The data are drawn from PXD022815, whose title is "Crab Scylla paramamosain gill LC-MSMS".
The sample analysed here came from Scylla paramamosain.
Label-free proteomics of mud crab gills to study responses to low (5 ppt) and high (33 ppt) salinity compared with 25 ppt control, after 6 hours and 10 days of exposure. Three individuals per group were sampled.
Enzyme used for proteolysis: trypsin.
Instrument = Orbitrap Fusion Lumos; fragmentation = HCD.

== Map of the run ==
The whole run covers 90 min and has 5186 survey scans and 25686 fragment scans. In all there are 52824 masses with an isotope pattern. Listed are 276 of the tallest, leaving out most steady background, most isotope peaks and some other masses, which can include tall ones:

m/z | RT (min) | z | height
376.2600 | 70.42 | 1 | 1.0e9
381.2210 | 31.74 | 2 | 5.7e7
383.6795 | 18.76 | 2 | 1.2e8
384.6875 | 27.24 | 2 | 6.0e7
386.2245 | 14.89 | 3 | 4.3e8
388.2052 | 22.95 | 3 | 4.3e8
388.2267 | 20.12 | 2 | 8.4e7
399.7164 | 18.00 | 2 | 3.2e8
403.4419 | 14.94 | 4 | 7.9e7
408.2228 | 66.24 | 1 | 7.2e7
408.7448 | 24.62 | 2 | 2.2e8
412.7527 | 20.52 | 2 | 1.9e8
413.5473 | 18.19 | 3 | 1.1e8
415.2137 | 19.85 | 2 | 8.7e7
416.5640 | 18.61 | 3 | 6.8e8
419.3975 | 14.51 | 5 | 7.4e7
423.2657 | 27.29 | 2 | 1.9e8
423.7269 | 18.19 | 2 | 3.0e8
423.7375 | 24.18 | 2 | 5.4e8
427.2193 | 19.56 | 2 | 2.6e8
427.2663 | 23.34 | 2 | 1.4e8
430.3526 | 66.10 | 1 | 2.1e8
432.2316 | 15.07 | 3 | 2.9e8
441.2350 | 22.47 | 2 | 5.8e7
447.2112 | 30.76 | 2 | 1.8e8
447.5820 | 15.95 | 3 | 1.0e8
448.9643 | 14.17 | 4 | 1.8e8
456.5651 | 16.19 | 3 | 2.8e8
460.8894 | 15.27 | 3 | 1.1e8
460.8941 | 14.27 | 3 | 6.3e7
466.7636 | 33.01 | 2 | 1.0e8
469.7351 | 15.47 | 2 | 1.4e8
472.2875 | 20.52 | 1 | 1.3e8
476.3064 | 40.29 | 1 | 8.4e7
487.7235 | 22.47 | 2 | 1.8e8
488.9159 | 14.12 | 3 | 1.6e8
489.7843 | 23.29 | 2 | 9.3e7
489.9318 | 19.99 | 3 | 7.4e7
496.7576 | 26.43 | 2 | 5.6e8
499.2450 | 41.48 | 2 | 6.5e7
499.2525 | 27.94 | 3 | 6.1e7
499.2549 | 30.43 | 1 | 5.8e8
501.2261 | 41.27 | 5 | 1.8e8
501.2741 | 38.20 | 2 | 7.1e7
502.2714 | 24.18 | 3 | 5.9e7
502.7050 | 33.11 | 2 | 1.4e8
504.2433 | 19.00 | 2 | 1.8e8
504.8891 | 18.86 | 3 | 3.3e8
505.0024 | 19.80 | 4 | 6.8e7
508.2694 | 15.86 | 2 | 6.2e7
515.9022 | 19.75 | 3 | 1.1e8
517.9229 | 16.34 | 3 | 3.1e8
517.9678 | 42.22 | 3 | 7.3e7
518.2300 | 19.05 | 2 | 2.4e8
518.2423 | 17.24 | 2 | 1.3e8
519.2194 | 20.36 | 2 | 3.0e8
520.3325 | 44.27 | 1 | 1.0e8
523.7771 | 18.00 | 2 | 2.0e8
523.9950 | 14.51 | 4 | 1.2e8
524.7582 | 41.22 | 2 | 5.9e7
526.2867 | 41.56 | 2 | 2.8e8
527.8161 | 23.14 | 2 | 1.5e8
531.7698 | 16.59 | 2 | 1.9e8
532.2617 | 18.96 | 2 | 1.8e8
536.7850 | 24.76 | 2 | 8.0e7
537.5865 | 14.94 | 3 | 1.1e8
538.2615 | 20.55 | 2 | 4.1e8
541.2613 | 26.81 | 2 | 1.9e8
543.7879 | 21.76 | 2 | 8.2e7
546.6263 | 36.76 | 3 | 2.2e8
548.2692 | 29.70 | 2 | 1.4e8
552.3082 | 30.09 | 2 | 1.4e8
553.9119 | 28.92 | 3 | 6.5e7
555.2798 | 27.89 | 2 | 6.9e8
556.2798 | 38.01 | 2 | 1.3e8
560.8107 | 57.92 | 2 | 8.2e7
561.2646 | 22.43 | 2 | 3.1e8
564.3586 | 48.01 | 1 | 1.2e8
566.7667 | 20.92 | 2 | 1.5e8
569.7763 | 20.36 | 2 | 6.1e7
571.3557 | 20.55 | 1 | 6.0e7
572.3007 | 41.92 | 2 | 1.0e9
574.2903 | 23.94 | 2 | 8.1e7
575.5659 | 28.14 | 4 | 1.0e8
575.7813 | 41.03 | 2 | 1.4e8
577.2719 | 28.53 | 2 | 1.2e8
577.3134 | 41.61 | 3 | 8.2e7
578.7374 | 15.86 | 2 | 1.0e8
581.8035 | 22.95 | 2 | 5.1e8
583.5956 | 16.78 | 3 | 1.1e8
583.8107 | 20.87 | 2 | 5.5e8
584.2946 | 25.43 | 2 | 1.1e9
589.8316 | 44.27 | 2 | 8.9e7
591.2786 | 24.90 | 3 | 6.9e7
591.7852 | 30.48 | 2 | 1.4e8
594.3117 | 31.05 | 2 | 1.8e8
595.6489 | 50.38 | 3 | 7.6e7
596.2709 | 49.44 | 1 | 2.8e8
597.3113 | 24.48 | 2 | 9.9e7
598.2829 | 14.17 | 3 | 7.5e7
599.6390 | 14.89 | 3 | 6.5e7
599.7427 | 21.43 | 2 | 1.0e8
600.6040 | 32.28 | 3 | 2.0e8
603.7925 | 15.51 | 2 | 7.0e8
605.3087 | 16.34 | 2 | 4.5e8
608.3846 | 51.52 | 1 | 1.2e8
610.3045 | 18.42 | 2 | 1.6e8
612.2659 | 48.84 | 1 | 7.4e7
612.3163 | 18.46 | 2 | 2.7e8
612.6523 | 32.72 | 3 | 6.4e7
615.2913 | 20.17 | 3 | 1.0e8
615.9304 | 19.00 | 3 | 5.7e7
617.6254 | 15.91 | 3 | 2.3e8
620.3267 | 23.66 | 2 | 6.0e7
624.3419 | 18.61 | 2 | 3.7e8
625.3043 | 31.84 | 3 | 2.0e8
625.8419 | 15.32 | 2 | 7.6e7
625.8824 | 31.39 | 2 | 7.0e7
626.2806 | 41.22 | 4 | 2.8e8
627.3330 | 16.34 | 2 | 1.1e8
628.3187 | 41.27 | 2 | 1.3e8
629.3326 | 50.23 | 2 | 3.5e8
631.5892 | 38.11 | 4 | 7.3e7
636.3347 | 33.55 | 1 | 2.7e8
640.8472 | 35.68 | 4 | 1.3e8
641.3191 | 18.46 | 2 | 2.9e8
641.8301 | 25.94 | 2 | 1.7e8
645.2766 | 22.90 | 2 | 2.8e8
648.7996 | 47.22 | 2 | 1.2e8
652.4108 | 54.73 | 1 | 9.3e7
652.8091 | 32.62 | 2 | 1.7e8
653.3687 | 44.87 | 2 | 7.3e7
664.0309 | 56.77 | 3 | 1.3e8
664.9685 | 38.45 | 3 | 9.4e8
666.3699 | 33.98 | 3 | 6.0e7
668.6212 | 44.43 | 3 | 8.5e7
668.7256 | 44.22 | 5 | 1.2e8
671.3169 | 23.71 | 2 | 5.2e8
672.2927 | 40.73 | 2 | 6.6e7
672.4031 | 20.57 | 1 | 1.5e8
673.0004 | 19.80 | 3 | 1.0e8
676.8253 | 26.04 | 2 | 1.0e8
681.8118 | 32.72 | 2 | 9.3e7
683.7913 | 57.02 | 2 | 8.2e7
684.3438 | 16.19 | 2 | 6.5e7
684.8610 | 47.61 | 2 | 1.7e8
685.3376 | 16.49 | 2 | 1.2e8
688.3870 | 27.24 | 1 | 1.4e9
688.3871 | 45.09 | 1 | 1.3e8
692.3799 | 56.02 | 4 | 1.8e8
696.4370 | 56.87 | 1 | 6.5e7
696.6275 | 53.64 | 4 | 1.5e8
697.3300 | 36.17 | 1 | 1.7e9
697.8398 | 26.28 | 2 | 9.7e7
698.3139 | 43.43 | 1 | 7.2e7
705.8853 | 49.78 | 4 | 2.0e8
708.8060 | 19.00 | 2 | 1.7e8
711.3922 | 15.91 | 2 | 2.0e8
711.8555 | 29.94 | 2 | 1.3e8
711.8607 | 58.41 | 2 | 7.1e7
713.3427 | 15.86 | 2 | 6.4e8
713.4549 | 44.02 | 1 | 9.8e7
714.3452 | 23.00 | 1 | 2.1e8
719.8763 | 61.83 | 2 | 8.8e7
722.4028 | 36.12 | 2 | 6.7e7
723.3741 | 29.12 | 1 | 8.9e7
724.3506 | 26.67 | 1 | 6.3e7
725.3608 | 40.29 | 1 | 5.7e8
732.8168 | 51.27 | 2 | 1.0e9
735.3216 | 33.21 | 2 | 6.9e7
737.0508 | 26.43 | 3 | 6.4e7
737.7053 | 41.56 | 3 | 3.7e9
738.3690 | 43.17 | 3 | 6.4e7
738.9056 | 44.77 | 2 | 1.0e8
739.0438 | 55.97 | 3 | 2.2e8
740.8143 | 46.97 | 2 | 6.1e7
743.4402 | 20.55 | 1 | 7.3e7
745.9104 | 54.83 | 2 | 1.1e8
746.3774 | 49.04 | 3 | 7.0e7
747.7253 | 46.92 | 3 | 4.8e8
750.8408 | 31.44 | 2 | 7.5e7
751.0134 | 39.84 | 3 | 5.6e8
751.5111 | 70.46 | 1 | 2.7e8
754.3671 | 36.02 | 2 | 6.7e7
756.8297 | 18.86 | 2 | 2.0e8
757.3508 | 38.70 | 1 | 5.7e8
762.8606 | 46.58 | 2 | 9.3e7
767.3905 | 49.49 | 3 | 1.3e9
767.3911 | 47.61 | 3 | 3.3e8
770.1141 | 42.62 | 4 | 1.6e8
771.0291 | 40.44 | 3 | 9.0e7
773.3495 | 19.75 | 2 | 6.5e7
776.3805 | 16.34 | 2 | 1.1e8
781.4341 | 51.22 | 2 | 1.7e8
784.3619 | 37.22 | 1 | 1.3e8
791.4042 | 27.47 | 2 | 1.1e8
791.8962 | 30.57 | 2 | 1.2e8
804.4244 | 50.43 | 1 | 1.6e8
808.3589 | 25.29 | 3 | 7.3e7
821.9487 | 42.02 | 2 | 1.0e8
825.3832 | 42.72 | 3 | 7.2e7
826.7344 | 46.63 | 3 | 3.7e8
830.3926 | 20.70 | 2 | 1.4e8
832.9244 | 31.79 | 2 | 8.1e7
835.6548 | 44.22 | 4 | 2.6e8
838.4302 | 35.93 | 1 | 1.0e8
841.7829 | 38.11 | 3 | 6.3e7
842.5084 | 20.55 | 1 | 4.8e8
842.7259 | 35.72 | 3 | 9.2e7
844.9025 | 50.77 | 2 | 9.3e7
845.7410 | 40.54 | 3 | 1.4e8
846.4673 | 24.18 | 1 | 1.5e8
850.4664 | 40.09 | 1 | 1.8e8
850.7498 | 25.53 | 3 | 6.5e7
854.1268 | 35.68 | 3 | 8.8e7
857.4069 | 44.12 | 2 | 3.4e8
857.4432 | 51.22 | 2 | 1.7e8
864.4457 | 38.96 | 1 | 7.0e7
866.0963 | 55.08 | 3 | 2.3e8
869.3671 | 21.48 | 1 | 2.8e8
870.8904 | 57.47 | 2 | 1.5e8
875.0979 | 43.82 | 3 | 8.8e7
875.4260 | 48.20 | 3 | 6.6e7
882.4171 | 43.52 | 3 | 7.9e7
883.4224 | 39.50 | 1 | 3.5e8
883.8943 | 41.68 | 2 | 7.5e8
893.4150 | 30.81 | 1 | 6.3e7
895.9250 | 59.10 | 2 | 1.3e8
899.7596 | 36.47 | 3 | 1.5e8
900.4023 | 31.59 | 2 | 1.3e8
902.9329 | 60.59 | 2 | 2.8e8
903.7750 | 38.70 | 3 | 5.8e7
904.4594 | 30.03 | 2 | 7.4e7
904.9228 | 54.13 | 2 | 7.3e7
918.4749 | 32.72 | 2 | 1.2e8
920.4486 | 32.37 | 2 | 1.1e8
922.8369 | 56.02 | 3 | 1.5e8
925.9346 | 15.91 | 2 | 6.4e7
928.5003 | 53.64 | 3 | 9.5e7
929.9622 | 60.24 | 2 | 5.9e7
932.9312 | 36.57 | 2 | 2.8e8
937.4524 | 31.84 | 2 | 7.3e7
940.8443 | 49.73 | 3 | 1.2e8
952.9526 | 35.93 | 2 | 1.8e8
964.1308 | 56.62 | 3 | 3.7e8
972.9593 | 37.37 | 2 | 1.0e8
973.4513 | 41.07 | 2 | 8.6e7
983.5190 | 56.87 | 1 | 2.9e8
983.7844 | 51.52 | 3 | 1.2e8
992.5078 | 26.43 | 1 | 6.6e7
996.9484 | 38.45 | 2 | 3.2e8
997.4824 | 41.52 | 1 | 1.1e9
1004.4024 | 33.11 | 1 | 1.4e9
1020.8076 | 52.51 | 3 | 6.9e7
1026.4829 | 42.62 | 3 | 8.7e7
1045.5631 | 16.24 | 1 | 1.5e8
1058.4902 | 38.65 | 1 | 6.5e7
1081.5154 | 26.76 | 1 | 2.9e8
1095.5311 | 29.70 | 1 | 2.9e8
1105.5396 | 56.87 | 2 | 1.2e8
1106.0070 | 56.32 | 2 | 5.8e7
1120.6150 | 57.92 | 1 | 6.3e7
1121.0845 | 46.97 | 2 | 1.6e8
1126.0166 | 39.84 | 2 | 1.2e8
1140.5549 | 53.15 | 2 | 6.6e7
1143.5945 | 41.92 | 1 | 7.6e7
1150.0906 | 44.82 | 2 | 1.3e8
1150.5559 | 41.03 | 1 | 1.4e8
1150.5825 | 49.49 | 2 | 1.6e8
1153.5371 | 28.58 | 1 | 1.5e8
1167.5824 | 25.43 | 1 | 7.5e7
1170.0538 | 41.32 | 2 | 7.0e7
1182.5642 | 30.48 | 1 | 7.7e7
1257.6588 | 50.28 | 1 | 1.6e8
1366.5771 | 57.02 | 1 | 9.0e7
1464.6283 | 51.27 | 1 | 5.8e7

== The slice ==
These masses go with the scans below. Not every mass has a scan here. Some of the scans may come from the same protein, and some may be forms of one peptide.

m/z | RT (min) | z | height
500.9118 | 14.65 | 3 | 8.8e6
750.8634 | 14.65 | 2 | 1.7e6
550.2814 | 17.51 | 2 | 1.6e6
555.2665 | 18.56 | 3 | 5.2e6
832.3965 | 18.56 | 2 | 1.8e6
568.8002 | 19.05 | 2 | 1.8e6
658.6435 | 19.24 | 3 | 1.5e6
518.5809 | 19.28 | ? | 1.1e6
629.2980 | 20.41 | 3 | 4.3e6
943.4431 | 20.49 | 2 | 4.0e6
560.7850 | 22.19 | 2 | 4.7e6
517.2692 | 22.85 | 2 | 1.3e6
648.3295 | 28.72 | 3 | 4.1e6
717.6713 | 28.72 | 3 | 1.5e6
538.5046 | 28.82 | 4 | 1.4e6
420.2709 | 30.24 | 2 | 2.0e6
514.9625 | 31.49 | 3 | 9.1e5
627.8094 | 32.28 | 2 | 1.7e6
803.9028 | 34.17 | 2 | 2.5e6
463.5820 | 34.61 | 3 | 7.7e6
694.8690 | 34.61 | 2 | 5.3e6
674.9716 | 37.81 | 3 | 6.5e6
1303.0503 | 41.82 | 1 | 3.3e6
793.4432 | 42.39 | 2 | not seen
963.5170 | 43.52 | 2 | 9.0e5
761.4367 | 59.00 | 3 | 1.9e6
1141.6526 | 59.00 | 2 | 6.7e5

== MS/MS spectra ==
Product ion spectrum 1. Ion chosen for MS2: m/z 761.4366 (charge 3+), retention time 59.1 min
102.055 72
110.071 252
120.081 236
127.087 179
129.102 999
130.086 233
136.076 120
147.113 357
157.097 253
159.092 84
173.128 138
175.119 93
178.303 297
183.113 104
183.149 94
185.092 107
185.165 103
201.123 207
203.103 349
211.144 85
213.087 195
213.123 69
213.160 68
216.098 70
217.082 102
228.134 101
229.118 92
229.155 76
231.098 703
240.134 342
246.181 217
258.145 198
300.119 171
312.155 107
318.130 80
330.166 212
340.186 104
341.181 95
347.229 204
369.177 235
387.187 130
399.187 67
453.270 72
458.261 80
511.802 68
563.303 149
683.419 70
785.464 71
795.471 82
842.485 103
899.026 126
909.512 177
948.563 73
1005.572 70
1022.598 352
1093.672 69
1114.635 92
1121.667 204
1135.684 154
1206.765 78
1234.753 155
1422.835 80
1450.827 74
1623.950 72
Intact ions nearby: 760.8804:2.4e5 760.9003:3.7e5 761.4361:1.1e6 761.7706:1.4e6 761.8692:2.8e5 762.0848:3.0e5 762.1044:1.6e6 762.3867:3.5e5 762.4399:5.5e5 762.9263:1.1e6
Labelled peaks: a2 = 129.102, y1 = 147.113, b3-H2O = 240.134, b2 = 157.097, b4-H2O = 369.177, y1-NH3 = 130.086, y2 = 246.181, int VTE = 330.166, y3 = 347.229, b3 = 258.145, int SET-H2O = 300.119, y5 = 563.303, b4 = 387.187, y16++ = 899.026, int VTE-H2O = 312.155, int PIE = 340.186, y15++ = 842.485, y10 = 1114.635, int SET = 318.130, y4-H2O = 458.261, y2-NH3 = 229.155, y17++ = 948.563, Imm-E = 102.055, int PIEI = 453.270, y14++ = 785.464
Top candidate: GVTEVLNTVVRPIEIVSETVK (confidence 99%)
Source protein: Proteasome subunit beta (O3P69_013963, A0AAW0STV1)

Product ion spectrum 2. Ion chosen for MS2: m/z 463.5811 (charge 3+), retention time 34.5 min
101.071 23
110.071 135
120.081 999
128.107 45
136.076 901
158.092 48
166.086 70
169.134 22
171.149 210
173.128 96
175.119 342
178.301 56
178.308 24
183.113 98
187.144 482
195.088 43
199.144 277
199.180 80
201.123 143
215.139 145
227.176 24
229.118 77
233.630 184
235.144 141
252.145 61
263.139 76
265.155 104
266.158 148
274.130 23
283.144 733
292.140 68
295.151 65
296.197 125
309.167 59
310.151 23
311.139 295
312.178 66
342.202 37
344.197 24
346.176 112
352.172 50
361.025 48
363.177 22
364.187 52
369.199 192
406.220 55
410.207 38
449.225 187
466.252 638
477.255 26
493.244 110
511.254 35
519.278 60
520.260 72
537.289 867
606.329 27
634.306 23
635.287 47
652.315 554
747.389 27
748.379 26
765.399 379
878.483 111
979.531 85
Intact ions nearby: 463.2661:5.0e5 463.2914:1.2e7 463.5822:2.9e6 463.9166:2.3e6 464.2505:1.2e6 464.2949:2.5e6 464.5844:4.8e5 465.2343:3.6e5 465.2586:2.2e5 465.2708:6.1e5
Labelled peaks: Imm-F = 120.081, Imm-Y = 136.076, y5 = 537.289, a2 = 283.144, y4 = 466.252, y6 = 652.315, int TI-CO = 187.144, y7 = 765.399, y1 = 175.119, b2 = 311.139, y3 = 369.199, y4-NH3 = 449.225, y4++ = 233.630, int TI = 215.139, int VT = 201.123, int YV-CO = 235.144, Imm-H = 110.071, int YVT-H2O = 346.176, y8 = 878.483, b4-H2O = 493.244, int VT-H2O = 183.113, int VT-CO = 173.128, y9 = 979.531, int II-CO = 199.180, int ID = 229.118, int YV = 263.139, y5-NH3 = 520.260, int PGH = 292.140, y2 = 312.178, y2-NH3 = 295.151, int YVT = 364.187, y3-NH3 = 352.172, y1-NH3 = 158.092, y6-NH3 = 635.287, int GH = 195.088, b3 = 410.207, int IID = 342.202, b4 = 511.254, b5-H2O = 606.329, y7-H2O = 747.389, y7-NH3 = 748.379, int II = 227.176, y6-H2O = 634.306, int APGH = 363.177
Top candidate: FYVTIIDAPGHR (confidence 99%)
Source protein: Elongation factor 1-alpha (O3P69_014672, A0AAW0TYU7)

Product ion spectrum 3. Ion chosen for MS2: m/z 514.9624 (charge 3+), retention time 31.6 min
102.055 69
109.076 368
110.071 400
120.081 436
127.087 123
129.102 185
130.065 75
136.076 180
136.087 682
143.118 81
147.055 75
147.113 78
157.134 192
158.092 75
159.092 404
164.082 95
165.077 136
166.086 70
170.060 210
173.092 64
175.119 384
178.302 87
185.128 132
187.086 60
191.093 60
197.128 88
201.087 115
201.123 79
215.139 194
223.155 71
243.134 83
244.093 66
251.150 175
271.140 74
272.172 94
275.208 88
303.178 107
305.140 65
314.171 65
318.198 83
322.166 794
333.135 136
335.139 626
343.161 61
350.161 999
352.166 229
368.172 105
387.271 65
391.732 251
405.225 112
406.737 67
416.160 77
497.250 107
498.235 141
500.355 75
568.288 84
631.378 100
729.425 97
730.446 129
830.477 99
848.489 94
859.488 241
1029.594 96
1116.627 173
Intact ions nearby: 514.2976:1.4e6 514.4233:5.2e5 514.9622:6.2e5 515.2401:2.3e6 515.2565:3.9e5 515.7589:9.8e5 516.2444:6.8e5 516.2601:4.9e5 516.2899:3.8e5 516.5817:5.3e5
Labelled peaks: y7 = 859.488, a2 = 157.134, y1-H2O = 129.102, y10 = 1116.627, b2 = 185.128, y6 = 730.446, y5 = 631.378, y9 = 1029.594, y2 = 275.208, y1 = 147.113, Imm-E = 102.055, b3 = 314.171
Top candidate: LAELSGIEVDQIKK (confidence 90%)
Source protein: superoxide dismutase (D2KHX0)

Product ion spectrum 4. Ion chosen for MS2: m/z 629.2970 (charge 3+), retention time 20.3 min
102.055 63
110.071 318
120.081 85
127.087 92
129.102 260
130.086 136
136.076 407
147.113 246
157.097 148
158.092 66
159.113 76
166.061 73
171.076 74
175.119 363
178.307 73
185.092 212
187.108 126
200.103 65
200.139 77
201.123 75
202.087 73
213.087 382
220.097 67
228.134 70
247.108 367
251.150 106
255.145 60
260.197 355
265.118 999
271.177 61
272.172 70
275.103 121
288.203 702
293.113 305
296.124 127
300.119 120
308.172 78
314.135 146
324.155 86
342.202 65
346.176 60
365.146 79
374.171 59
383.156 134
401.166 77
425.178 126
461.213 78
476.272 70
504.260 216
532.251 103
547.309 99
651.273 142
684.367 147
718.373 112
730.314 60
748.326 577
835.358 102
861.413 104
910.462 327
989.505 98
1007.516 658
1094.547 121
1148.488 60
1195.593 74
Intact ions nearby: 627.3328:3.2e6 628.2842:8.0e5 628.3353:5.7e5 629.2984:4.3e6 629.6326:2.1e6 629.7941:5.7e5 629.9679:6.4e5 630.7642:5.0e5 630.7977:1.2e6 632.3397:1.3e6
Labelled peaks: a2 = 265.118, y9 = 1007.516, Imm-Y = 136.076, int PD = 213.087, y2 = 260.197, y8 = 910.462, Imm-H = 110.071, b2 = 293.113, y1-H2O = 129.102, y1 = 147.113, y9++ = 504.260, int SP = 185.092, int SP-CO = 157.097, y6 = 684.367, int PDT = 314.135, int PEHATD = 651.273, y1-NH3 = 130.086, int PDT-H2O = 296.124, int VS = 187.108, int HATD = 425.178, b2-H2O = 275.103, y10 = 1094.547, int SPD = 300.119, int PPEHA = 532.251, y5 = 547.309, y9-H2O = 989.505, int PPE = 324.155, int PPEH = 461.213, int SPDT = 401.166, int VS-CO = 159.113, y11 = 1195.593, y4 = 476.272, a1 = 102.055, b3-H2O = 374.171
Top candidate: EYVSPDTSPPEHATDIK (confidence 99%)
Source protein: Fibrinogen C-terminal domain-containing protein (O3P69_015306, A0AAW0T5P5)

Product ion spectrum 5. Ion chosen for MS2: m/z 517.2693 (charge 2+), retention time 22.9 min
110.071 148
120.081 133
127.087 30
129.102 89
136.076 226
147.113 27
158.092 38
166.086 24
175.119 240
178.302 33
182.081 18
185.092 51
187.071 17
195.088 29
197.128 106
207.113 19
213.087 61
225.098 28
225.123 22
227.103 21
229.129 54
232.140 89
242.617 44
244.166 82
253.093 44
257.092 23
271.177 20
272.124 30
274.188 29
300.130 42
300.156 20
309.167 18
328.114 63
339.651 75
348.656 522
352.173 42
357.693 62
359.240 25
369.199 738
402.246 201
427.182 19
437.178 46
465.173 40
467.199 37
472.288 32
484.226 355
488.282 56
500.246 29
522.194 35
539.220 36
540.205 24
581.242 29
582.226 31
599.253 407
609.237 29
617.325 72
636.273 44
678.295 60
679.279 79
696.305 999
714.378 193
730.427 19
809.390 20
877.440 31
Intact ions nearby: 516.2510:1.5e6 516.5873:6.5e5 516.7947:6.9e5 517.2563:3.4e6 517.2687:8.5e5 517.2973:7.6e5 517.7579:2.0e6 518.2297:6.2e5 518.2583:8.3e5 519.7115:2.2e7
Labelled peaks: y1 = 175.119, Imm-Y = 136.076, y6 = 714.378, a2 = 129.102, y5 = 617.325, y6++ = 357.693, y4 = 488.282, y1-NH3 = 158.092, y7 = 877.440, y3 = 359.240, y2-NH3 = 271.177, y5++ = 309.167
Top candidate: GVYPEEALR (confidence 95%)
Source protein: MICOS complex subunit MIC60 (O3P69_009460, A0AAW0SUN8)

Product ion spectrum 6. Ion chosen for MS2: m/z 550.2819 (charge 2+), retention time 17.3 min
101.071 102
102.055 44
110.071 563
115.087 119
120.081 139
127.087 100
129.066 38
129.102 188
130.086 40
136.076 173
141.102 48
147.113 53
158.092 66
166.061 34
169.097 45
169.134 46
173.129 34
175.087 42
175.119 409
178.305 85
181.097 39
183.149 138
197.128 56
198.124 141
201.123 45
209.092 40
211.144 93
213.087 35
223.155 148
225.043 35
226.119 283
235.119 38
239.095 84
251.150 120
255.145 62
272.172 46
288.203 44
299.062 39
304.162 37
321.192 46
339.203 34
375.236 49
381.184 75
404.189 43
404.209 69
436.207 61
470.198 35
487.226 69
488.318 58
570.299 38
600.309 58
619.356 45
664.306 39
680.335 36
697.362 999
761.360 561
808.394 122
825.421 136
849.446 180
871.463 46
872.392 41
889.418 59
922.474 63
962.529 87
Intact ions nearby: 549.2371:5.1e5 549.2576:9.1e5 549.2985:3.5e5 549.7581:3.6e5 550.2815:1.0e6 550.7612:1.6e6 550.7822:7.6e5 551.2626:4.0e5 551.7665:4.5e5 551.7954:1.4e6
Labelled peaks: y6-CH4SO = 697.362, y6 = 761.360, y1 = 175.119, a2 = 183.149, y7-CH4SO = 825.421, Imm-Q = 101.071, b2 = 211.144, y6++ = 381.184, y4-CH4SO = 487.226, y1-NH3 = 158.092, y8-CH4SO = 922.474, y7-H2O++ = 436.207, y7 = 889.418, y5-CH4SO = 600.309, b3-H2O = 321.192, y3 = 404.189, y7-NH3 = 872.392, y5 = 664.306, b3 = 339.203
Top candidate: LPQPIM(ox)NDR (confidence 99%)
Source protein: Cytochrome b-c1 complex subunit 7 (O3P69_011198, A0AAW0SWE5)

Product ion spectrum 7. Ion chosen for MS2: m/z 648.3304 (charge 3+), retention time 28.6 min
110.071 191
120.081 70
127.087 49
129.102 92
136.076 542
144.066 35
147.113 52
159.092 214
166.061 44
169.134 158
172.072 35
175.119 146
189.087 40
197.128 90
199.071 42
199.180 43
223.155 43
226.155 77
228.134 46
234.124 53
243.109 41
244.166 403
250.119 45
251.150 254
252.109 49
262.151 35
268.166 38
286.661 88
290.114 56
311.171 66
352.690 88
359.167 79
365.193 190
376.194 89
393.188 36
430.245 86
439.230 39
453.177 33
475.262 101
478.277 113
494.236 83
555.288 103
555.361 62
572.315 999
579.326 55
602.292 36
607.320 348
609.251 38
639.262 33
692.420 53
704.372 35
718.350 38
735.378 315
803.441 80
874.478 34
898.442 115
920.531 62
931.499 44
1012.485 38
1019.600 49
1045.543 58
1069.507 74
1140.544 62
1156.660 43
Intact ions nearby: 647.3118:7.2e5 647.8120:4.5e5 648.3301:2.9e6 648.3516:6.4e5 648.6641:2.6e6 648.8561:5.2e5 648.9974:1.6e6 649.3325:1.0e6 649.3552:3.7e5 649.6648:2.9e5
Labelled peaks: y5 = 572.315, Imm-Y = 136.076, b5 = 607.320, y6 = 735.378, b2 = 251.150, Imm-H = 110.071, b3 = 365.193, int PV-CO = 169.134, y1 = 175.119, y7 = 898.442, b4 = 478.277, y5-NH3 = 555.288, y4 = 475.262, int PV = 197.128, y3 = 376.194, b6++ = 352.690, y5++ = 286.661, int HNLE = 494.236, b7 = 803.441, y3-NH3 = 359.167, y9 = 1069.507, int PVN = 311.171, y10 = 1140.544, b10 = 1045.543, a5 = 579.326, int HN = 252.109, int NL = 228.134, b9 = 931.499, a2 = 223.155, int AGN = 243.109, int PVAGN = 439.230, y8 = 1012.485, y6-NH3 = 718.350, int PVA = 268.166, int PVAGNY = 602.292, b6 = 704.372, y2 = 262.151, int GN = 172.072, b8 = 874.478
Top candidate: LHNLEPVAGNYYPVNSR (confidence 99%)
Source protein: Alpha-mannosidase (O3P69_014505, A0AAW0TCB6)

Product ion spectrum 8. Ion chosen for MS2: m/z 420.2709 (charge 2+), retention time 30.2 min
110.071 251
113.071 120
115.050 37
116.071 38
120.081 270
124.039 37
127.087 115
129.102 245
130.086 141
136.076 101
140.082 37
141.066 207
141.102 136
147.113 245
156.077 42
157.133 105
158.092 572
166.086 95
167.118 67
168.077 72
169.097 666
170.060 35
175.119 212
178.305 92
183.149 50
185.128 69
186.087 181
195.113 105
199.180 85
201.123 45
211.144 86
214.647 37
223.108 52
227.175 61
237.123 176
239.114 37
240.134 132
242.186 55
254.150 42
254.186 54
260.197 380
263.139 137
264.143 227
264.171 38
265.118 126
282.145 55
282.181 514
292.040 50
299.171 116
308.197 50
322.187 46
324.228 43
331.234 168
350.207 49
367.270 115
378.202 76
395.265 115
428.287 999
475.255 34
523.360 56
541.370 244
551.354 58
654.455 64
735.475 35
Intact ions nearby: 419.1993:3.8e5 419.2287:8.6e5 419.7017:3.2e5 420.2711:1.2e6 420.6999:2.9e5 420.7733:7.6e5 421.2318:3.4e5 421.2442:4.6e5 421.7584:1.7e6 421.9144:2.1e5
Labelled peaks: y4 = 428.287, a2 = 158.092, int LPA = 282.181, y2 = 260.197, y1 = 147.113, y1-H2O = 129.102, y5 = 541.370, b2 = 186.087, y3 = 331.234, y1-NH3 = 130.086, b3 = 299.171, int ALLP = 395.265, b2-H2O = 168.077, y6 = 654.455, b3-NH3 = 282.145, y2-H2O = 242.186, int LLP = 324.228, y4++ = 214.647
Top candidate: NALLPAIK (confidence 99%)
Source protein: superoxide dismutase (D2KHX0)

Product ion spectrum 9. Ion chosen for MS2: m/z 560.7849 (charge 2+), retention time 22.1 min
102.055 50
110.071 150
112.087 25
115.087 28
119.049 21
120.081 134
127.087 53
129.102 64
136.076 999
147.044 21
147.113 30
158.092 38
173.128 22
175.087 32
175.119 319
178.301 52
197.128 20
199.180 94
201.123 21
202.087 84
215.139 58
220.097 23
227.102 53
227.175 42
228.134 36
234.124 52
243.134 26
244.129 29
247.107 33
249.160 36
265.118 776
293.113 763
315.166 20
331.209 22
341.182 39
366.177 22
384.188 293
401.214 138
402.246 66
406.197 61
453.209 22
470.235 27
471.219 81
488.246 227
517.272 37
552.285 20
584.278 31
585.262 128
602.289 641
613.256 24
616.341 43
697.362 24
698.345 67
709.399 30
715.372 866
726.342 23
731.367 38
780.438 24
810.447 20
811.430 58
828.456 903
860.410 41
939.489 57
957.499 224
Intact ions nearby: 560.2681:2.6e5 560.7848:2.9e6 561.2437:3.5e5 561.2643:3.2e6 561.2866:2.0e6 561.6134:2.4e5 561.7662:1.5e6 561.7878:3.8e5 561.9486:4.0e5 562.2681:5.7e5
Labelled peaks: Imm-Y = 136.076, y7 = 828.456, y6 = 715.372, a2 = 265.118, b2 = 293.113, y5 = 602.289, y1 = 175.119, y3-NH3 = 384.188, y4 = 488.246, y8 = 957.499, y3 = 401.214, y5-NH3 = 585.262, int IL-CO = 199.180, y4-NH3 = 471.219, y6-NH3 = 698.345, b3 = 406.197, y7-NH3 = 811.430, int EI-CO = 215.139, y8-H2O = 939.489, int PE = 227.102, Imm-E = 102.055, int IL = 227.175, y1-NH3 = 158.092, int LN = 228.134, y5-H2O = 584.278, y4-H2O = 470.235, int EI = 243.134, Imm-R-NH3 = 112.087, y6-H2O = 697.362, int LNS = 315.166, y7-H2O = 810.447
Top candidate: YEILNSPER (confidence 99%)
Source protein: 14-3-3 protein epsilon (O3P69_009845, A0AAW0SNI1)

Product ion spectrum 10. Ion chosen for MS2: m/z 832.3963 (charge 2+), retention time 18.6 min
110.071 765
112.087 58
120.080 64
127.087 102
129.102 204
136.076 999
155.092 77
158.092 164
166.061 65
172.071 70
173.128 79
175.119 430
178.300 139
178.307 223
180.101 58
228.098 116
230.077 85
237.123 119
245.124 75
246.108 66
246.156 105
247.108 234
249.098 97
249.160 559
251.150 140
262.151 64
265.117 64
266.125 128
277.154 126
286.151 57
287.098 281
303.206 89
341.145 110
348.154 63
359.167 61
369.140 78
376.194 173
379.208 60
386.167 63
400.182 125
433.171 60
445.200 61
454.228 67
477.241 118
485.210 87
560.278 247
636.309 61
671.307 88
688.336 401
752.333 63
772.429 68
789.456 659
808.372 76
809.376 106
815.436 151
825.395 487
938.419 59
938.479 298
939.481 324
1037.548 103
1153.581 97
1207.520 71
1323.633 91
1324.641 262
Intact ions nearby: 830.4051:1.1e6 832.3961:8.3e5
Labelled peaks: Imm-Y = 136.076, Imm-H = 110.071, a2 = 249.160, y7-CH4SO = 825.395, y1 = 175.119, y6-CH4SO = 688.336, y8-CH4SO M+1 = 939.481, y8-CH4SO = 938.479, int GND = 287.098, y5-CH4SO = 560.278, y3 = 376.194, y1-NH3 = 158.092, b2 = 277.154, int LGND = 400.182, y4 = 477.241, y9-CH4SO = 1037.548, y12-CH4SO = 1323.633, y2-NH3 = 245.124, y2 = 262.151, y6 = 752.333, int GNDV = 386.167, y7++ = 445.200, y3-NH3 = 359.167, int LHQ = 379.208, Imm-R-NH3 = 112.087
Top candidate: YLGNDVLHQM(ox)TNSR (confidence 99%)
Source protein: Fibrinogen C-terminal domain-containing protein (O3P69_015306, A0AAW0T5P5)

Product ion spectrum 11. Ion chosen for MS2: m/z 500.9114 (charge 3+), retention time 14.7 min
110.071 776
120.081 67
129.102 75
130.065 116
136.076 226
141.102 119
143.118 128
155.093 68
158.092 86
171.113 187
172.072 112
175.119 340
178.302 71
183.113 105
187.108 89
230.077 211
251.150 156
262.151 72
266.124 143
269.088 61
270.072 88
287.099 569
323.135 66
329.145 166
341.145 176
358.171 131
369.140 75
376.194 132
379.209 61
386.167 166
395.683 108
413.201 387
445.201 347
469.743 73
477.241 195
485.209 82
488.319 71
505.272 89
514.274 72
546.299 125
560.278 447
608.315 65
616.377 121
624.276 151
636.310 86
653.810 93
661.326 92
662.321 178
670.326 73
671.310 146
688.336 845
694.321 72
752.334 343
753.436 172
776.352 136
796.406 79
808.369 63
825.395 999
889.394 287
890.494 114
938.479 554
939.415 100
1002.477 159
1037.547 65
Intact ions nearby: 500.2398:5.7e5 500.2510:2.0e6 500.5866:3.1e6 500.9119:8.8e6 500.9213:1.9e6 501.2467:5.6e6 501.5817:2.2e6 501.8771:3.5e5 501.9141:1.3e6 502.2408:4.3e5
Compared with scan 10, the neutral mass is about 163.07 Da lighter. The peaks in common include scan 10's y1, y2, y3, y4, y6 and y7++.
Labelled peaks: y7-CH4SO = 825.395, y6-CH4SO = 688.336, Imm-H = 110.071, int GND = 287.099, y8-CH4SO = 938.479, y5-CH4SO = 560.278, y7-CH4SO++ = 413.201, y7++ = 445.201, y6 = 752.334, y1 = 175.119, y7 = 889.394, y4 = 477.241, b2 = 171.113, y12-CH4SO++ = 662.321, int GNDV = 386.167, int NDV = 329.145, y8 = 1002.477, y5 = 624.276, y3 = 376.194, a2 = 143.118, y1-NH3 = 158.092, y2 = 262.151, y12++ = 694.321, y9-CH4SO = 1037.547, int LHQ = 379.209
Top candidate: LGNDVLHQM(ox)TNSR (confidence 99%)
Source protein: Fibrinogen C-terminal domain-containing protein (O3P69_015306, A0AAW0T5P5)

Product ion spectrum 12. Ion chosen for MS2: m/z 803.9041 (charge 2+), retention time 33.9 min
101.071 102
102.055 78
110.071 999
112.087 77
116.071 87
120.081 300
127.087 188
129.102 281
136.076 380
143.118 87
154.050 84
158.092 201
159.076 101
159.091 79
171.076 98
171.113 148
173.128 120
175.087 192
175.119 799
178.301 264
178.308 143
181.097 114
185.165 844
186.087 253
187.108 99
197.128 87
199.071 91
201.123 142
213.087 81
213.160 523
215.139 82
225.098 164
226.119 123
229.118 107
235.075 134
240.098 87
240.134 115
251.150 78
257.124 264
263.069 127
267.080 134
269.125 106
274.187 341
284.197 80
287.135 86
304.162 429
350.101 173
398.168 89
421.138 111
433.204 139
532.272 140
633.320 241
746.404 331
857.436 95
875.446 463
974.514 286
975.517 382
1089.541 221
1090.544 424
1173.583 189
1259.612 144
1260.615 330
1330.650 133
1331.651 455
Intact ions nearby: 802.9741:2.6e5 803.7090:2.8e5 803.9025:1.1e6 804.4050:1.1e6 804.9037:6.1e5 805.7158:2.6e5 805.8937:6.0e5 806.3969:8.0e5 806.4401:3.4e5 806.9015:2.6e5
Labelled peaks: a2 = 185.165, y1 = 175.119, b2 = 213.160, y7 = 875.446, y2 = 304.162, y6 = 746.404, y8 = 974.514, y5 = 633.320, y9 = 1089.541, y1-NH3 = 158.092, int SM(ox)D = 350.101, y11-CH4SO = 1259.612, y4 = 532.272, y3 = 433.204, y12-CH4SO = 1330.650, int ASM(ox)D = 421.138, y7-H2O = 857.436, y2-NH3 = 287.135, b3 = 284.197, Imm-E = 102.055, Imm-R-NH3 = 112.087
Top candidate: LVASM(ox)DVELTVEER (confidence 99%)
Source protein: 14-3-3 protein epsilon (O3P69_009845, A0AAW0SNI1)

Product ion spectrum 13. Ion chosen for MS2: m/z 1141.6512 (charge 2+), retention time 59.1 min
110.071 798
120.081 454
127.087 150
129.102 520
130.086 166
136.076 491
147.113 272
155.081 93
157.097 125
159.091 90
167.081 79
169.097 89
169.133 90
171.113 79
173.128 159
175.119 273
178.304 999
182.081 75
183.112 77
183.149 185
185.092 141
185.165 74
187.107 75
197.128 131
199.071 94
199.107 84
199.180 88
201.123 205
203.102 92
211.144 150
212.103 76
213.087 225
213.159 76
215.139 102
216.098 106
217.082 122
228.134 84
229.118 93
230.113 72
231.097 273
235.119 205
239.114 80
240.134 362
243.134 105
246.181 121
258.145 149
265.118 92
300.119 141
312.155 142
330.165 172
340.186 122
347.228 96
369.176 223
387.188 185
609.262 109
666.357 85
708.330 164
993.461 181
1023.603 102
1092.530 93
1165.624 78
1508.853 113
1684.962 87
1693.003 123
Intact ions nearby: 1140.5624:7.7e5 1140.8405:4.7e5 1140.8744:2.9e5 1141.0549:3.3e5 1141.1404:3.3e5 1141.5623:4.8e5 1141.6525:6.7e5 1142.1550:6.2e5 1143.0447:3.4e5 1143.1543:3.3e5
Same neutral mass as scan 1, in a different charge state and at about the same time. Shared peaks include scan 1's b2, b3, b4, y1, y2 and y3.
Labelled peaks: a2 = 129.102, b3-H2O = 240.134, y1 = 147.113, b4-H2O = 369.176, b4 = 387.188, int VTE = 330.165, y1-NH3 = 130.086, b3 = 258.145, int VTE-H2O = 312.155, b2 = 157.097, int PIE = 340.186, y2 = 246.181, y3 = 347.228
Top candidate: GVTEVLNTVVRPIEIVSETVK (confidence 90%)
Source protein: Proteasome subunit beta (O3P69_013963, A0AAW0STV1)

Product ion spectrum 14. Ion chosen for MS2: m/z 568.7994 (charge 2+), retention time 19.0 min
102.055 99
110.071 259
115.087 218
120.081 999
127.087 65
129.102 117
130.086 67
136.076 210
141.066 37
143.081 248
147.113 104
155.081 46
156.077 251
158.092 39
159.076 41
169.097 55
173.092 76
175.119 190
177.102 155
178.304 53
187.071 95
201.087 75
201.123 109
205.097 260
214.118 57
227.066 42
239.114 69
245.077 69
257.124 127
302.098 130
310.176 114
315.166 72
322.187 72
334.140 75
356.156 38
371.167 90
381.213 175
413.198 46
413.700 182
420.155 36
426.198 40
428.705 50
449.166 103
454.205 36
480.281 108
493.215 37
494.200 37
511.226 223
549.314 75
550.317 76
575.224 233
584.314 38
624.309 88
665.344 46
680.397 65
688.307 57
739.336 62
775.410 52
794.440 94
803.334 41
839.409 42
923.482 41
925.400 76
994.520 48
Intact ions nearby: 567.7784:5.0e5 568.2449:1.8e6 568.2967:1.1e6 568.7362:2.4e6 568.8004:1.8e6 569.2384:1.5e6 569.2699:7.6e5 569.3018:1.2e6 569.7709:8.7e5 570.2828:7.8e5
Labelled peaks: b2 = 143.081, a2 = 115.087, Imm-Y = 136.076, y3 = 381.213, y1-H2O = 129.102, y2 = 310.176, y4 = 480.281, y1 = 147.113, Imm-E = 102.055, y7 = 794.440, int NSL = 315.166, y1-NH3 = 130.086, y6 = 680.397, b3 = 214.118, y9 = 994.520, y8 = 923.482
Top candidate: AAAENSLVAYK (confidence 99%)
Source protein: 14-3-3 protein epsilon (O3P69_009845, A0AAW0SNI1)

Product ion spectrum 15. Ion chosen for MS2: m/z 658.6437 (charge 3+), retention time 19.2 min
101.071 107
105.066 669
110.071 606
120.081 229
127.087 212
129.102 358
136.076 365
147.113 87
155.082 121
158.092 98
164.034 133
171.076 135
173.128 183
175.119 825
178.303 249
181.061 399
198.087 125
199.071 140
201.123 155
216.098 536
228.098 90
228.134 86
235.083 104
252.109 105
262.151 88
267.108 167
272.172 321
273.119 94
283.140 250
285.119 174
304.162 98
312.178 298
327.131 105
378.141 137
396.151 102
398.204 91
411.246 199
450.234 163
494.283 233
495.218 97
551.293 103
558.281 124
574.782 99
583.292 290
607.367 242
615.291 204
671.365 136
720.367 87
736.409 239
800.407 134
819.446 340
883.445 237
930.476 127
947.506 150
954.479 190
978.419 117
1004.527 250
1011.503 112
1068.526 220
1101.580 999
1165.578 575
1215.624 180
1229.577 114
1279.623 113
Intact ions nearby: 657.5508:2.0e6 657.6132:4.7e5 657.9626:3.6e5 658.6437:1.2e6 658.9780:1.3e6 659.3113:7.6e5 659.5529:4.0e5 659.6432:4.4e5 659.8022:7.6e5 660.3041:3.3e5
Labelled peaks: y1 = 175.119, Imm-H = 110.071, y10-CH4SO = 1165.578, b2 = 216.098, y2 = 312.178, y10-CH4SO++ = 583.292, int PGQ = 283.140, y5-CH4SO = 607.367, y6-CH4SO = 736.409, y7-CH4SO = 883.445, y4-CH4SO = 494.283, y9-CH4SO = 1068.526, y10++ = 615.291, y3 = 411.246, b2-NH3 = 199.071, y5 = 671.365, y6 = 800.407, b2-H2O = 198.087, y4 = 558.281, y10 = 1229.577, y11-CH4SO = 1279.623, y8-CH4SO = 1011.503, Imm-Q = 101.071, y1-NH3 = 158.092, b3 = 273.119
Top candidate: SQGGTSLNPGQM(ox)ELM(ox)VHR (confidence 98%)
Source protein: Alpha-mannosidase (O3P69_014505, A0AAW0TCB6)

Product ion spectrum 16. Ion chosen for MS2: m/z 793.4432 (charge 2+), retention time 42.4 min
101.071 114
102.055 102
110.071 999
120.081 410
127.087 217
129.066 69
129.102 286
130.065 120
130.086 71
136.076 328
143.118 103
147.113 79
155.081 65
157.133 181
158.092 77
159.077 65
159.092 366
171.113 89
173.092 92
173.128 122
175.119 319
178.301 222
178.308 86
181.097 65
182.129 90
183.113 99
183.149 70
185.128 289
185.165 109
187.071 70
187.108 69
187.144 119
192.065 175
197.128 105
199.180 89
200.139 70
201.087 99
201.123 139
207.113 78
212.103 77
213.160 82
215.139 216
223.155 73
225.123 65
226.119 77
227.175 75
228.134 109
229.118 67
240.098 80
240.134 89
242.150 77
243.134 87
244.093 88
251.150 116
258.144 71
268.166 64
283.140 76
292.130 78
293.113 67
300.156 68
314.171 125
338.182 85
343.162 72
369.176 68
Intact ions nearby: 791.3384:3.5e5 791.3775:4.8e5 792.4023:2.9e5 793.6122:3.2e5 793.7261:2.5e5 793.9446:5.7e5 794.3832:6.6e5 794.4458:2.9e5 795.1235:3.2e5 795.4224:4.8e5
Labelled peaks: none made
Top candidate: none found

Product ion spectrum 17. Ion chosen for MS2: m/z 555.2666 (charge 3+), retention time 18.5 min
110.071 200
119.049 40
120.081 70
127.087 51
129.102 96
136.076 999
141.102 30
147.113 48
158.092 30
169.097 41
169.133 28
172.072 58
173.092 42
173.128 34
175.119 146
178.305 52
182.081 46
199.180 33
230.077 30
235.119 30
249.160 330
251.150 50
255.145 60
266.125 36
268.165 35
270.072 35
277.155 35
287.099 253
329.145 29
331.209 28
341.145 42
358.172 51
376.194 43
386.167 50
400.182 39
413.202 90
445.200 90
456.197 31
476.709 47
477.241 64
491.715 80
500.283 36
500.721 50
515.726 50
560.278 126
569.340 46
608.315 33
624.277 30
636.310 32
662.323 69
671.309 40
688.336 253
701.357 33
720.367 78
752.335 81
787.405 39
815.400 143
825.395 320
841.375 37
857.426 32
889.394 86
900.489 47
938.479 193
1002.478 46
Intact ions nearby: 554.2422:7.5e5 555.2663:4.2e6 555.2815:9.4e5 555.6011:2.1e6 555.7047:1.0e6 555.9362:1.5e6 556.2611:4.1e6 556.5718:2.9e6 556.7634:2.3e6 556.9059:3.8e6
Same neutral mass as scan 10, at another charge and at about the same time. Shared peaks include that scan's b2, y1, y3, y4, y6 and y7++.
Labelled peaks: Imm-Y = 136.076, a2 = 249.160, y7-CH4SO = 825.395, y6-CH4SO = 688.336, int GND = 287.099, Imm-H = 110.071, y8-CH4SO = 938.479, y1 = 175.119, y5-CH4SO = 560.278, y7++ = 445.200, y7-CH4SO++ = 413.202, y7 = 889.394, y6 = 752.335, y4 = 477.241, int GN = 172.072, int LH = 251.150, int GNDV = 386.167, y8 = 1002.478, y3 = 376.194, int LGND = 400.182, int HQ = 266.125, b2 = 277.155, int ND = 230.077, y5 = 624.277, y1-NH3 = 158.092, int NDV = 329.145
Top candidate: YLGNDVLHQM(ox)TNSR (confidence 98%)
Source protein: Fibrinogen C-terminal domain-containing protein (O3P69_015306, A0AAW0T5P5)

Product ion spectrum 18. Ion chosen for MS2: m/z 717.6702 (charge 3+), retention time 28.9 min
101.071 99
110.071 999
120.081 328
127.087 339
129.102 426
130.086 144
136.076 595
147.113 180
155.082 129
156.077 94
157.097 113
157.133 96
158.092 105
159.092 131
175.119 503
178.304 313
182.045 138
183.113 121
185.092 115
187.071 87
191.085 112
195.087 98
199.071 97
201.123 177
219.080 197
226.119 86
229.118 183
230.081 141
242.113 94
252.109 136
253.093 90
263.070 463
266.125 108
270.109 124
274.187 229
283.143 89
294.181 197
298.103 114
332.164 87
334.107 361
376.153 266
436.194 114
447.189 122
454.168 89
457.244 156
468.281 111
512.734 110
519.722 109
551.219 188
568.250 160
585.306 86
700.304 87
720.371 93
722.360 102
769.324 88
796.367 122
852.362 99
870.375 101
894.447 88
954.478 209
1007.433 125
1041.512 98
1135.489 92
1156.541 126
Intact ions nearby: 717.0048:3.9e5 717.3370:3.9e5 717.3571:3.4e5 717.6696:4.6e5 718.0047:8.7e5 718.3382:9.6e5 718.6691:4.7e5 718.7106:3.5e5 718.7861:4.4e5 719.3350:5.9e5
Labelled peaks: Imm-H = 110.071, Imm-Y = 136.076, y1-H2O = 129.102, int DM(ox)A = 334.107, Imm-F = 120.081, b3 = 376.153, y2 = 294.181, int PSGGHD = 551.219, b2 = 229.118, y1 = 147.113, a2 = 201.123, y3 = 457.244, y1-NH3 = 130.086, int GGH = 252.109, y9 = 1156.541, b4 = 447.189, y14++ = 796.367, int PSGGH = 436.194, y5 = 722.360, Imm-Q = 101.071, y8 = 1041.512, int PSG = 242.113, y7 = 894.447, int M(ox)AL = 332.164, y4 = 585.306
Top candidate: LDM(ox)ALPSGGHDFATHQYFK (confidence 99%)
Source protein: Fibrinogen C-terminal domain-containing protein (O3P69_015306, A0AAW0T5P5)

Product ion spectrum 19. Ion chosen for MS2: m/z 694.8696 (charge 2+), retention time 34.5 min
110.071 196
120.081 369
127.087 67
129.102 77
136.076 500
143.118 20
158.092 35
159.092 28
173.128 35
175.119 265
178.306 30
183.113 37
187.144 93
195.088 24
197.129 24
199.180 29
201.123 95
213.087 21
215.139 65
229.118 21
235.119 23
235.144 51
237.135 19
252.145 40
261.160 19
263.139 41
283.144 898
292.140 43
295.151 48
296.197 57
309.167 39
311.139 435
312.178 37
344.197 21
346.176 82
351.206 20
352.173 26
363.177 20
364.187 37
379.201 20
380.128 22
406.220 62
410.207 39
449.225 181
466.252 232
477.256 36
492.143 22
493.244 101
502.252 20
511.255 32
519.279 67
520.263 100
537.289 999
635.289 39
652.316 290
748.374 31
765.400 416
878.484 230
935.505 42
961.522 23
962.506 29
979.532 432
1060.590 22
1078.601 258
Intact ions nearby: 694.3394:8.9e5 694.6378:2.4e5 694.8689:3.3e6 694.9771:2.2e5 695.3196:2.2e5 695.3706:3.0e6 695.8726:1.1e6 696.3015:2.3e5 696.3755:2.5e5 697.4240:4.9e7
The same neutral mass as scan 2, at another charge and at about the same time. Recurring here: that scan's y1, y2, y4, y5, y6, y7, y8 and y9.
Labelled peaks: y5 = 537.289, a2 = 283.144, Imm-Y = 136.076, b2 = 311.139, y9 = 979.532, y7 = 765.400, Imm-F = 120.081, y6 = 652.316, y1 = 175.119, y10 = 1078.601, y4 = 466.252, y8 = 878.484, Imm-H = 110.071, y4-NH3 = 449.225, b4-H2O = 493.244, y5-NH3 = 520.263, int VT = 201.123, int TI-CO = 187.144, int YVT-H2O = 346.176, int TI = 215.139, int YV-CO = 235.144, y2-NH3 = 295.151, int PGH = 292.140, int YV = 263.139, b3 = 410.207, y6-NH3 = 635.289, int YVT = 364.187, int VT-H2O = 183.113, y2 = 312.178, int VT-CO = 173.128, y1-NH3 = 158.092, b4 = 511.255, y7-NH3 = 748.374, y9-NH3 = 962.506, y3-NH3 = 352.173, int TI-H2O = 197.129, int GH = 195.088, y9-H2O = 961.522, y10-H2O = 1060.590, int ID = 229.118, int APGH = 363.177
Top candidate: FYVTIIDAPGHR (confidence 99%)
Source protein: Elongation factor 1-alpha (O3P69_014672, A0AAW0TYU7)

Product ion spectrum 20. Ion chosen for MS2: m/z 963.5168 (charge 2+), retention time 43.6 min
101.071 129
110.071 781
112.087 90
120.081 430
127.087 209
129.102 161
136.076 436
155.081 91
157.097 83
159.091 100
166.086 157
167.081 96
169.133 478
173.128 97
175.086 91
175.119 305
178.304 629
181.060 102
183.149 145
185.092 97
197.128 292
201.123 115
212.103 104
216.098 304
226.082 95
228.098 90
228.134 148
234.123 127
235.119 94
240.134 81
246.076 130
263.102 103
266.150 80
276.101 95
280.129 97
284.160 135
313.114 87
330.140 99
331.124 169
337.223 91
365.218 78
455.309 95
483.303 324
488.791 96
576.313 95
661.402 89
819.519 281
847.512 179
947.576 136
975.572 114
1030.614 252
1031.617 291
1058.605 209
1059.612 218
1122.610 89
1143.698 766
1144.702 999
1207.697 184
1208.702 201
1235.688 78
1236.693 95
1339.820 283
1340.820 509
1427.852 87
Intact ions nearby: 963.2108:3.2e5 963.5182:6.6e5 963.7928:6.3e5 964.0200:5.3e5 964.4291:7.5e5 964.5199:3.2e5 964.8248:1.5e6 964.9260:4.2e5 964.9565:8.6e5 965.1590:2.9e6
Labelled peaks: Imm-F = 120.081, b5 = 483.303, a9 = 819.519, b11-CH4SO M+1 = 1059.612, b11-CH4SO = 1058.605, a12 M+1 = 1208.702, a12 = 1207.697, b9 = 847.512, a2 = 129.102, y1 = 166.086, b3 = 228.134, a10 = 947.576, Imm-Q = 101.071, b10 = 975.572, y2-NH3 = 263.102, y2 = 280.129, b12 M+1 = 1236.693, a5 = 455.309, Imm-R-NH3 = 112.087, b11 = 1122.610, b2 = 157.097, b12 = 1235.688
Top candidate: VGAVRPGPIQM(ox)IPVSQNF (confidence 95%)
Source protein: Alpha-mannosidase (O3P69_014505, A0AAW0TCB6)

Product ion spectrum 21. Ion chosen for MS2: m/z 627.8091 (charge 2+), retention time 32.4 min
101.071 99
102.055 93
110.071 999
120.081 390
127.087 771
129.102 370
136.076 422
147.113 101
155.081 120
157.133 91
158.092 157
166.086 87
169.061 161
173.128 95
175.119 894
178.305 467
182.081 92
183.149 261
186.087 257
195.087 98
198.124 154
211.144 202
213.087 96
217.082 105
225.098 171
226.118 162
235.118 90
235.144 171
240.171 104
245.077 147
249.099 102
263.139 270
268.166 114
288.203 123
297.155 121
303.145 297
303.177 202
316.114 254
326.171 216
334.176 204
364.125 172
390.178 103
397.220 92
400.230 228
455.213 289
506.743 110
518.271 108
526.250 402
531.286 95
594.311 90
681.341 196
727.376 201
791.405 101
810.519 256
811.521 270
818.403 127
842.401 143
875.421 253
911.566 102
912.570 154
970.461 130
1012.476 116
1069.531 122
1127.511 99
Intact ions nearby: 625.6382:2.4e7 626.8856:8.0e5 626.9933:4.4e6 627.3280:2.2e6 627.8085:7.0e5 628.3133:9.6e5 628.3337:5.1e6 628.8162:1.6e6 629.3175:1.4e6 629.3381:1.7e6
Labelled peaks: y1 = 175.119, Imm-Y = 136.076, Imm-F = 120.081, b2 = 186.087, y5 = 727.376, b2-NH3 = 169.061, a2 = 158.092, y6 = 842.401, y7 = 970.461, y2 = 288.203, y8 = 1069.531, Imm-Q = 101.071, Imm-E = 102.055
Top candidate: GQVQDFYELR (confidence 99%)
Source protein: Calpain-B (O3P69_006344, A0AAW0U279)

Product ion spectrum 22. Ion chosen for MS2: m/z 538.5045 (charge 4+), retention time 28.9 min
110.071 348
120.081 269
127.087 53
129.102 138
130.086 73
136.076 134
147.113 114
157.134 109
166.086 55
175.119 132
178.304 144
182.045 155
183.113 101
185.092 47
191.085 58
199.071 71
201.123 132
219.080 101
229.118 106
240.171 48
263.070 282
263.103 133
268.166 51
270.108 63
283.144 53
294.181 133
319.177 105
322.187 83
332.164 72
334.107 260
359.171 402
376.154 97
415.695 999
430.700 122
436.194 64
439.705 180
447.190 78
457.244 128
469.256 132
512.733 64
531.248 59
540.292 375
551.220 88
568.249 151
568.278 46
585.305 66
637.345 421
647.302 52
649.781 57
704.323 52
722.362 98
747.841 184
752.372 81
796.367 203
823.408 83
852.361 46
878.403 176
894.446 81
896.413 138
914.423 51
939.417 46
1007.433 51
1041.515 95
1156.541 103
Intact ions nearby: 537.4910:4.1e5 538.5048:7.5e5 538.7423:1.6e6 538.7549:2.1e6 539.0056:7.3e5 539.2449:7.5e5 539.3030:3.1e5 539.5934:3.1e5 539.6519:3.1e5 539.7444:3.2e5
Same neutral mass as scan 18, at another charge and at about the same time. Shared peaks include that scan's y2, y3, y4, y5, y7, y8, y9 and y14++.
Labelled peaks: Imm-H = 110.071, Imm-F = 120.081, int DM(ox)A = 334.107, y14++ = 796.367, y13++ = 747.841, y1-H2O = 129.102, Imm-Y = 136.076, y2 = 294.181, a2 = 201.123, y3 = 457.244, y1 = 147.113, b2 = 229.118, y9 = 1156.541, y5 = 722.362, b3 = 376.154, y8 = 1041.515, int PSGGHD = 551.220, y6 = 823.408, y7 = 894.446, b4 = 447.190, y1-NH3 = 130.086, int M(ox)AL = 332.164, y4 = 585.305, int PSGGH = 436.194, y14+++ = 531.248, y12++ = 704.323, y10++ = 647.302, y4-NH3 = 568.278
Top candidate: LDM(ox)ALPSGGHDFATHQYFK (confidence 99%)
Source protein: Fibrinogen C-terminal domain-containing protein (O3P69_015306, A0AAW0T5P5)

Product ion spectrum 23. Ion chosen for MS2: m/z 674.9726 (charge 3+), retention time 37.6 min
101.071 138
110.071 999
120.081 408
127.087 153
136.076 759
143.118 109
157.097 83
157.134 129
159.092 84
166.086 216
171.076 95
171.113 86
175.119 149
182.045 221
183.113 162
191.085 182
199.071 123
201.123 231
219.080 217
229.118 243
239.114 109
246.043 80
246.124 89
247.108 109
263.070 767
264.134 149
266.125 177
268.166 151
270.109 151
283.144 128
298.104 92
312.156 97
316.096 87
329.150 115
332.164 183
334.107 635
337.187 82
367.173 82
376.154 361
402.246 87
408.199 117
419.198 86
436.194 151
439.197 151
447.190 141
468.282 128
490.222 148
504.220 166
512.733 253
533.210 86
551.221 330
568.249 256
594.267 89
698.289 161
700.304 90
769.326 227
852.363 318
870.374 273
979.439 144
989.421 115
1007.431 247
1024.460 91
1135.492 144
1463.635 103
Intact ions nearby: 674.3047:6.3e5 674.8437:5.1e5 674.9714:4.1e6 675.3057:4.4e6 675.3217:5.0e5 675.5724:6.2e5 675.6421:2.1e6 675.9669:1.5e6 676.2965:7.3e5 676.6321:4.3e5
Against scan 18, the neutral mass is about 128.09 Da lighter. Recurring here: that scan's b2, b3 and b4. Shifted by that mass: that scan's y2 to 166.086 (y1 here), y3 to 329.150 (y2 here), y5 to 594.267 (y4 here).
Labelled peaks: Imm-H = 110.071, Imm-Y = 136.076, int DM(ox)A = 334.107, Imm-F = 120.081, b3 = 376.154, int PSGGHD = 551.221, b2 = 229.118, a2 = 201.123, y1 = 166.086, int M(ox)AL = 332.164, y3-H2O = 439.197, int PSGGH = 436.194, b4 = 447.190, Imm-Q = 101.071, y2 = 329.150, y13 = 1463.635, b3-CH4SO = 312.156, y4 = 594.267, a4 = 419.198, int THQ = 367.173
Top candidate: LDM(ox)ALPSGGHDFATHQYF (confidence 80%)
Source protein: Fibrinogen C-terminal domain-containing protein (O3P69_015306, A0AAW0T5P5), if the peptide is right

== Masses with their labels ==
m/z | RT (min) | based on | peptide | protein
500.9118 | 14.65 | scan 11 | LGNDVLHQM(ox)TNSR | Fibrinogen C-terminal domain-containing protein (A0AAW0T5P5)
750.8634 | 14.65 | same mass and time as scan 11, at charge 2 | LGNDVLHQM(ox)TNSR | Fibrinogen C-terminal domain-containing protein (A0AAW0T5P5)
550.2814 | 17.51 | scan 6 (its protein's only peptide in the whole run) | LPQPIM(ox)NDR | Cytochrome b-c1 complex subunit 7 (A0AAW0SWE5) (rests on one peptide)
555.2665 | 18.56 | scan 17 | YLGNDVLHQM(ox)TNSR | Fibrinogen C-terminal domain-containing protein (A0AAW0T5P5)
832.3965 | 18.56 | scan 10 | YLGNDVLHQM(ox)TNSR | Fibrinogen C-terminal domain-containing protein (A0AAW0T5P5)
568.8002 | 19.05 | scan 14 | AAAENSLVAYK | 14-3-3 protein epsilon (A0AAW0SNI1)
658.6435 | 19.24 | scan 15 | SQGGTSLNPGQM(ox)ELM(ox)VHR | Alpha-mannosidase (A0AAW0TCB6)
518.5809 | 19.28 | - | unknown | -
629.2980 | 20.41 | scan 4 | EYVSPDTSPPEHATDIK | Fibrinogen C-terminal domain-containing protein (A0AAW0T5P5)
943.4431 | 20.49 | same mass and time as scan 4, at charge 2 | EYVSPDTSPPEHATDIK | Fibrinogen C-terminal domain-containing protein (A0AAW0T5P5)
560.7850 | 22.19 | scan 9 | YEILNSPER | 14-3-3 protein epsilon (A0AAW0SNI1)
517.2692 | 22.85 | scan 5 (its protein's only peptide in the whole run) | GVYPEEALR | MICOS complex subunit MIC60 (A0AAW0SUN8) (rests on one peptide)
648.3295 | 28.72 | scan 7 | LHNLEPVAGNYYPVNSR | Alpha-mannosidase (A0AAW0TCB6)
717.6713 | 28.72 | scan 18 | LDM(ox)ALPSGGHDFATHQYFK | Fibrinogen C-terminal domain-containing protein (A0AAW0T5P5)
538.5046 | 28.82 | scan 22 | LDM(ox)ALPSGGHDFATHQYFK | Fibrinogen C-terminal domain-containing protein (A0AAW0T5P5)
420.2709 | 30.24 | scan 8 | NALLPAIK | superoxide dismutase (D2KHX0)
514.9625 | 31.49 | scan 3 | LAELSGIEVDQIKK | superoxide dismutase (D2KHX0)
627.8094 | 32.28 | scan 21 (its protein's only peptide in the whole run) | GQVQDFYELR | Calpain-B (A0AAW0U279) (rests on one peptide)
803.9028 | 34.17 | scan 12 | LVASM(ox)DVELTVEER | 14-3-3 protein epsilon (A0AAW0SNI1)
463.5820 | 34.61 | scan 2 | FYVTIIDAPGHR | Elongation factor 1-alpha (A0AAW0TYU7)
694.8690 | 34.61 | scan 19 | FYVTIIDAPGHR | Elongation factor 1-alpha (A0AAW0TYU7)
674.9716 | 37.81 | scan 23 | LDM(ox)ALPSGGHDFATHQYF (uncertain) | Fibrinogen C-terminal domain-containing protein (A0AAW0T5P5), if the peptide is right
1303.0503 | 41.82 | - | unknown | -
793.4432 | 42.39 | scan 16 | unknown | -
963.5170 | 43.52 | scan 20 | VGAVRPGPIQM(ox)IPVSQNF | Alpha-mannosidase (A0AAW0TCB6)
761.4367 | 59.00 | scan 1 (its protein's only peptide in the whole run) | GVTEVLNTVVRPIEIVSETVK | Proteasome subunit beta (A0AAW0STV1) (rests on one peptide)
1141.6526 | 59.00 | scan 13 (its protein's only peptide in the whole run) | GVTEVLNTVVRPIEIVSETVK | Proteasome subunit beta (A0AAW0STV1) (rests on one peptide)

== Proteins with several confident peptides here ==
- Scans 3 and 8: 2 peptides of superoxide dismutase (D2KHX0). These scans cover residues 15-28 and 142-149 of its 286 residues.
- Scans 4, 10, 11, 17, 18 and 22: 4 peptides of Fibrinogen C-terminal domain-containing protein (O3P69_015306, A0AAW0T5P5). These scans cover residues 119-135, 222-235 and 241-259 of its 377 residues. Scan 23 may belong here too.
- Scans 7, 15 and 20: 3 peptides of Alpha-mannosidase (O3P69_014505, A0AAW0TCB6). These scans cover residues 612-629, 757-773 and 791-808 of its 1018 residues.
- Scans 9, 12 and 14: 3 peptides of 14-3-3 protein epsilon (O3P69_009845, A0AAW0SNI1). These scans cover residues 116-129, 230-240 and 269-277 of its 346 residues.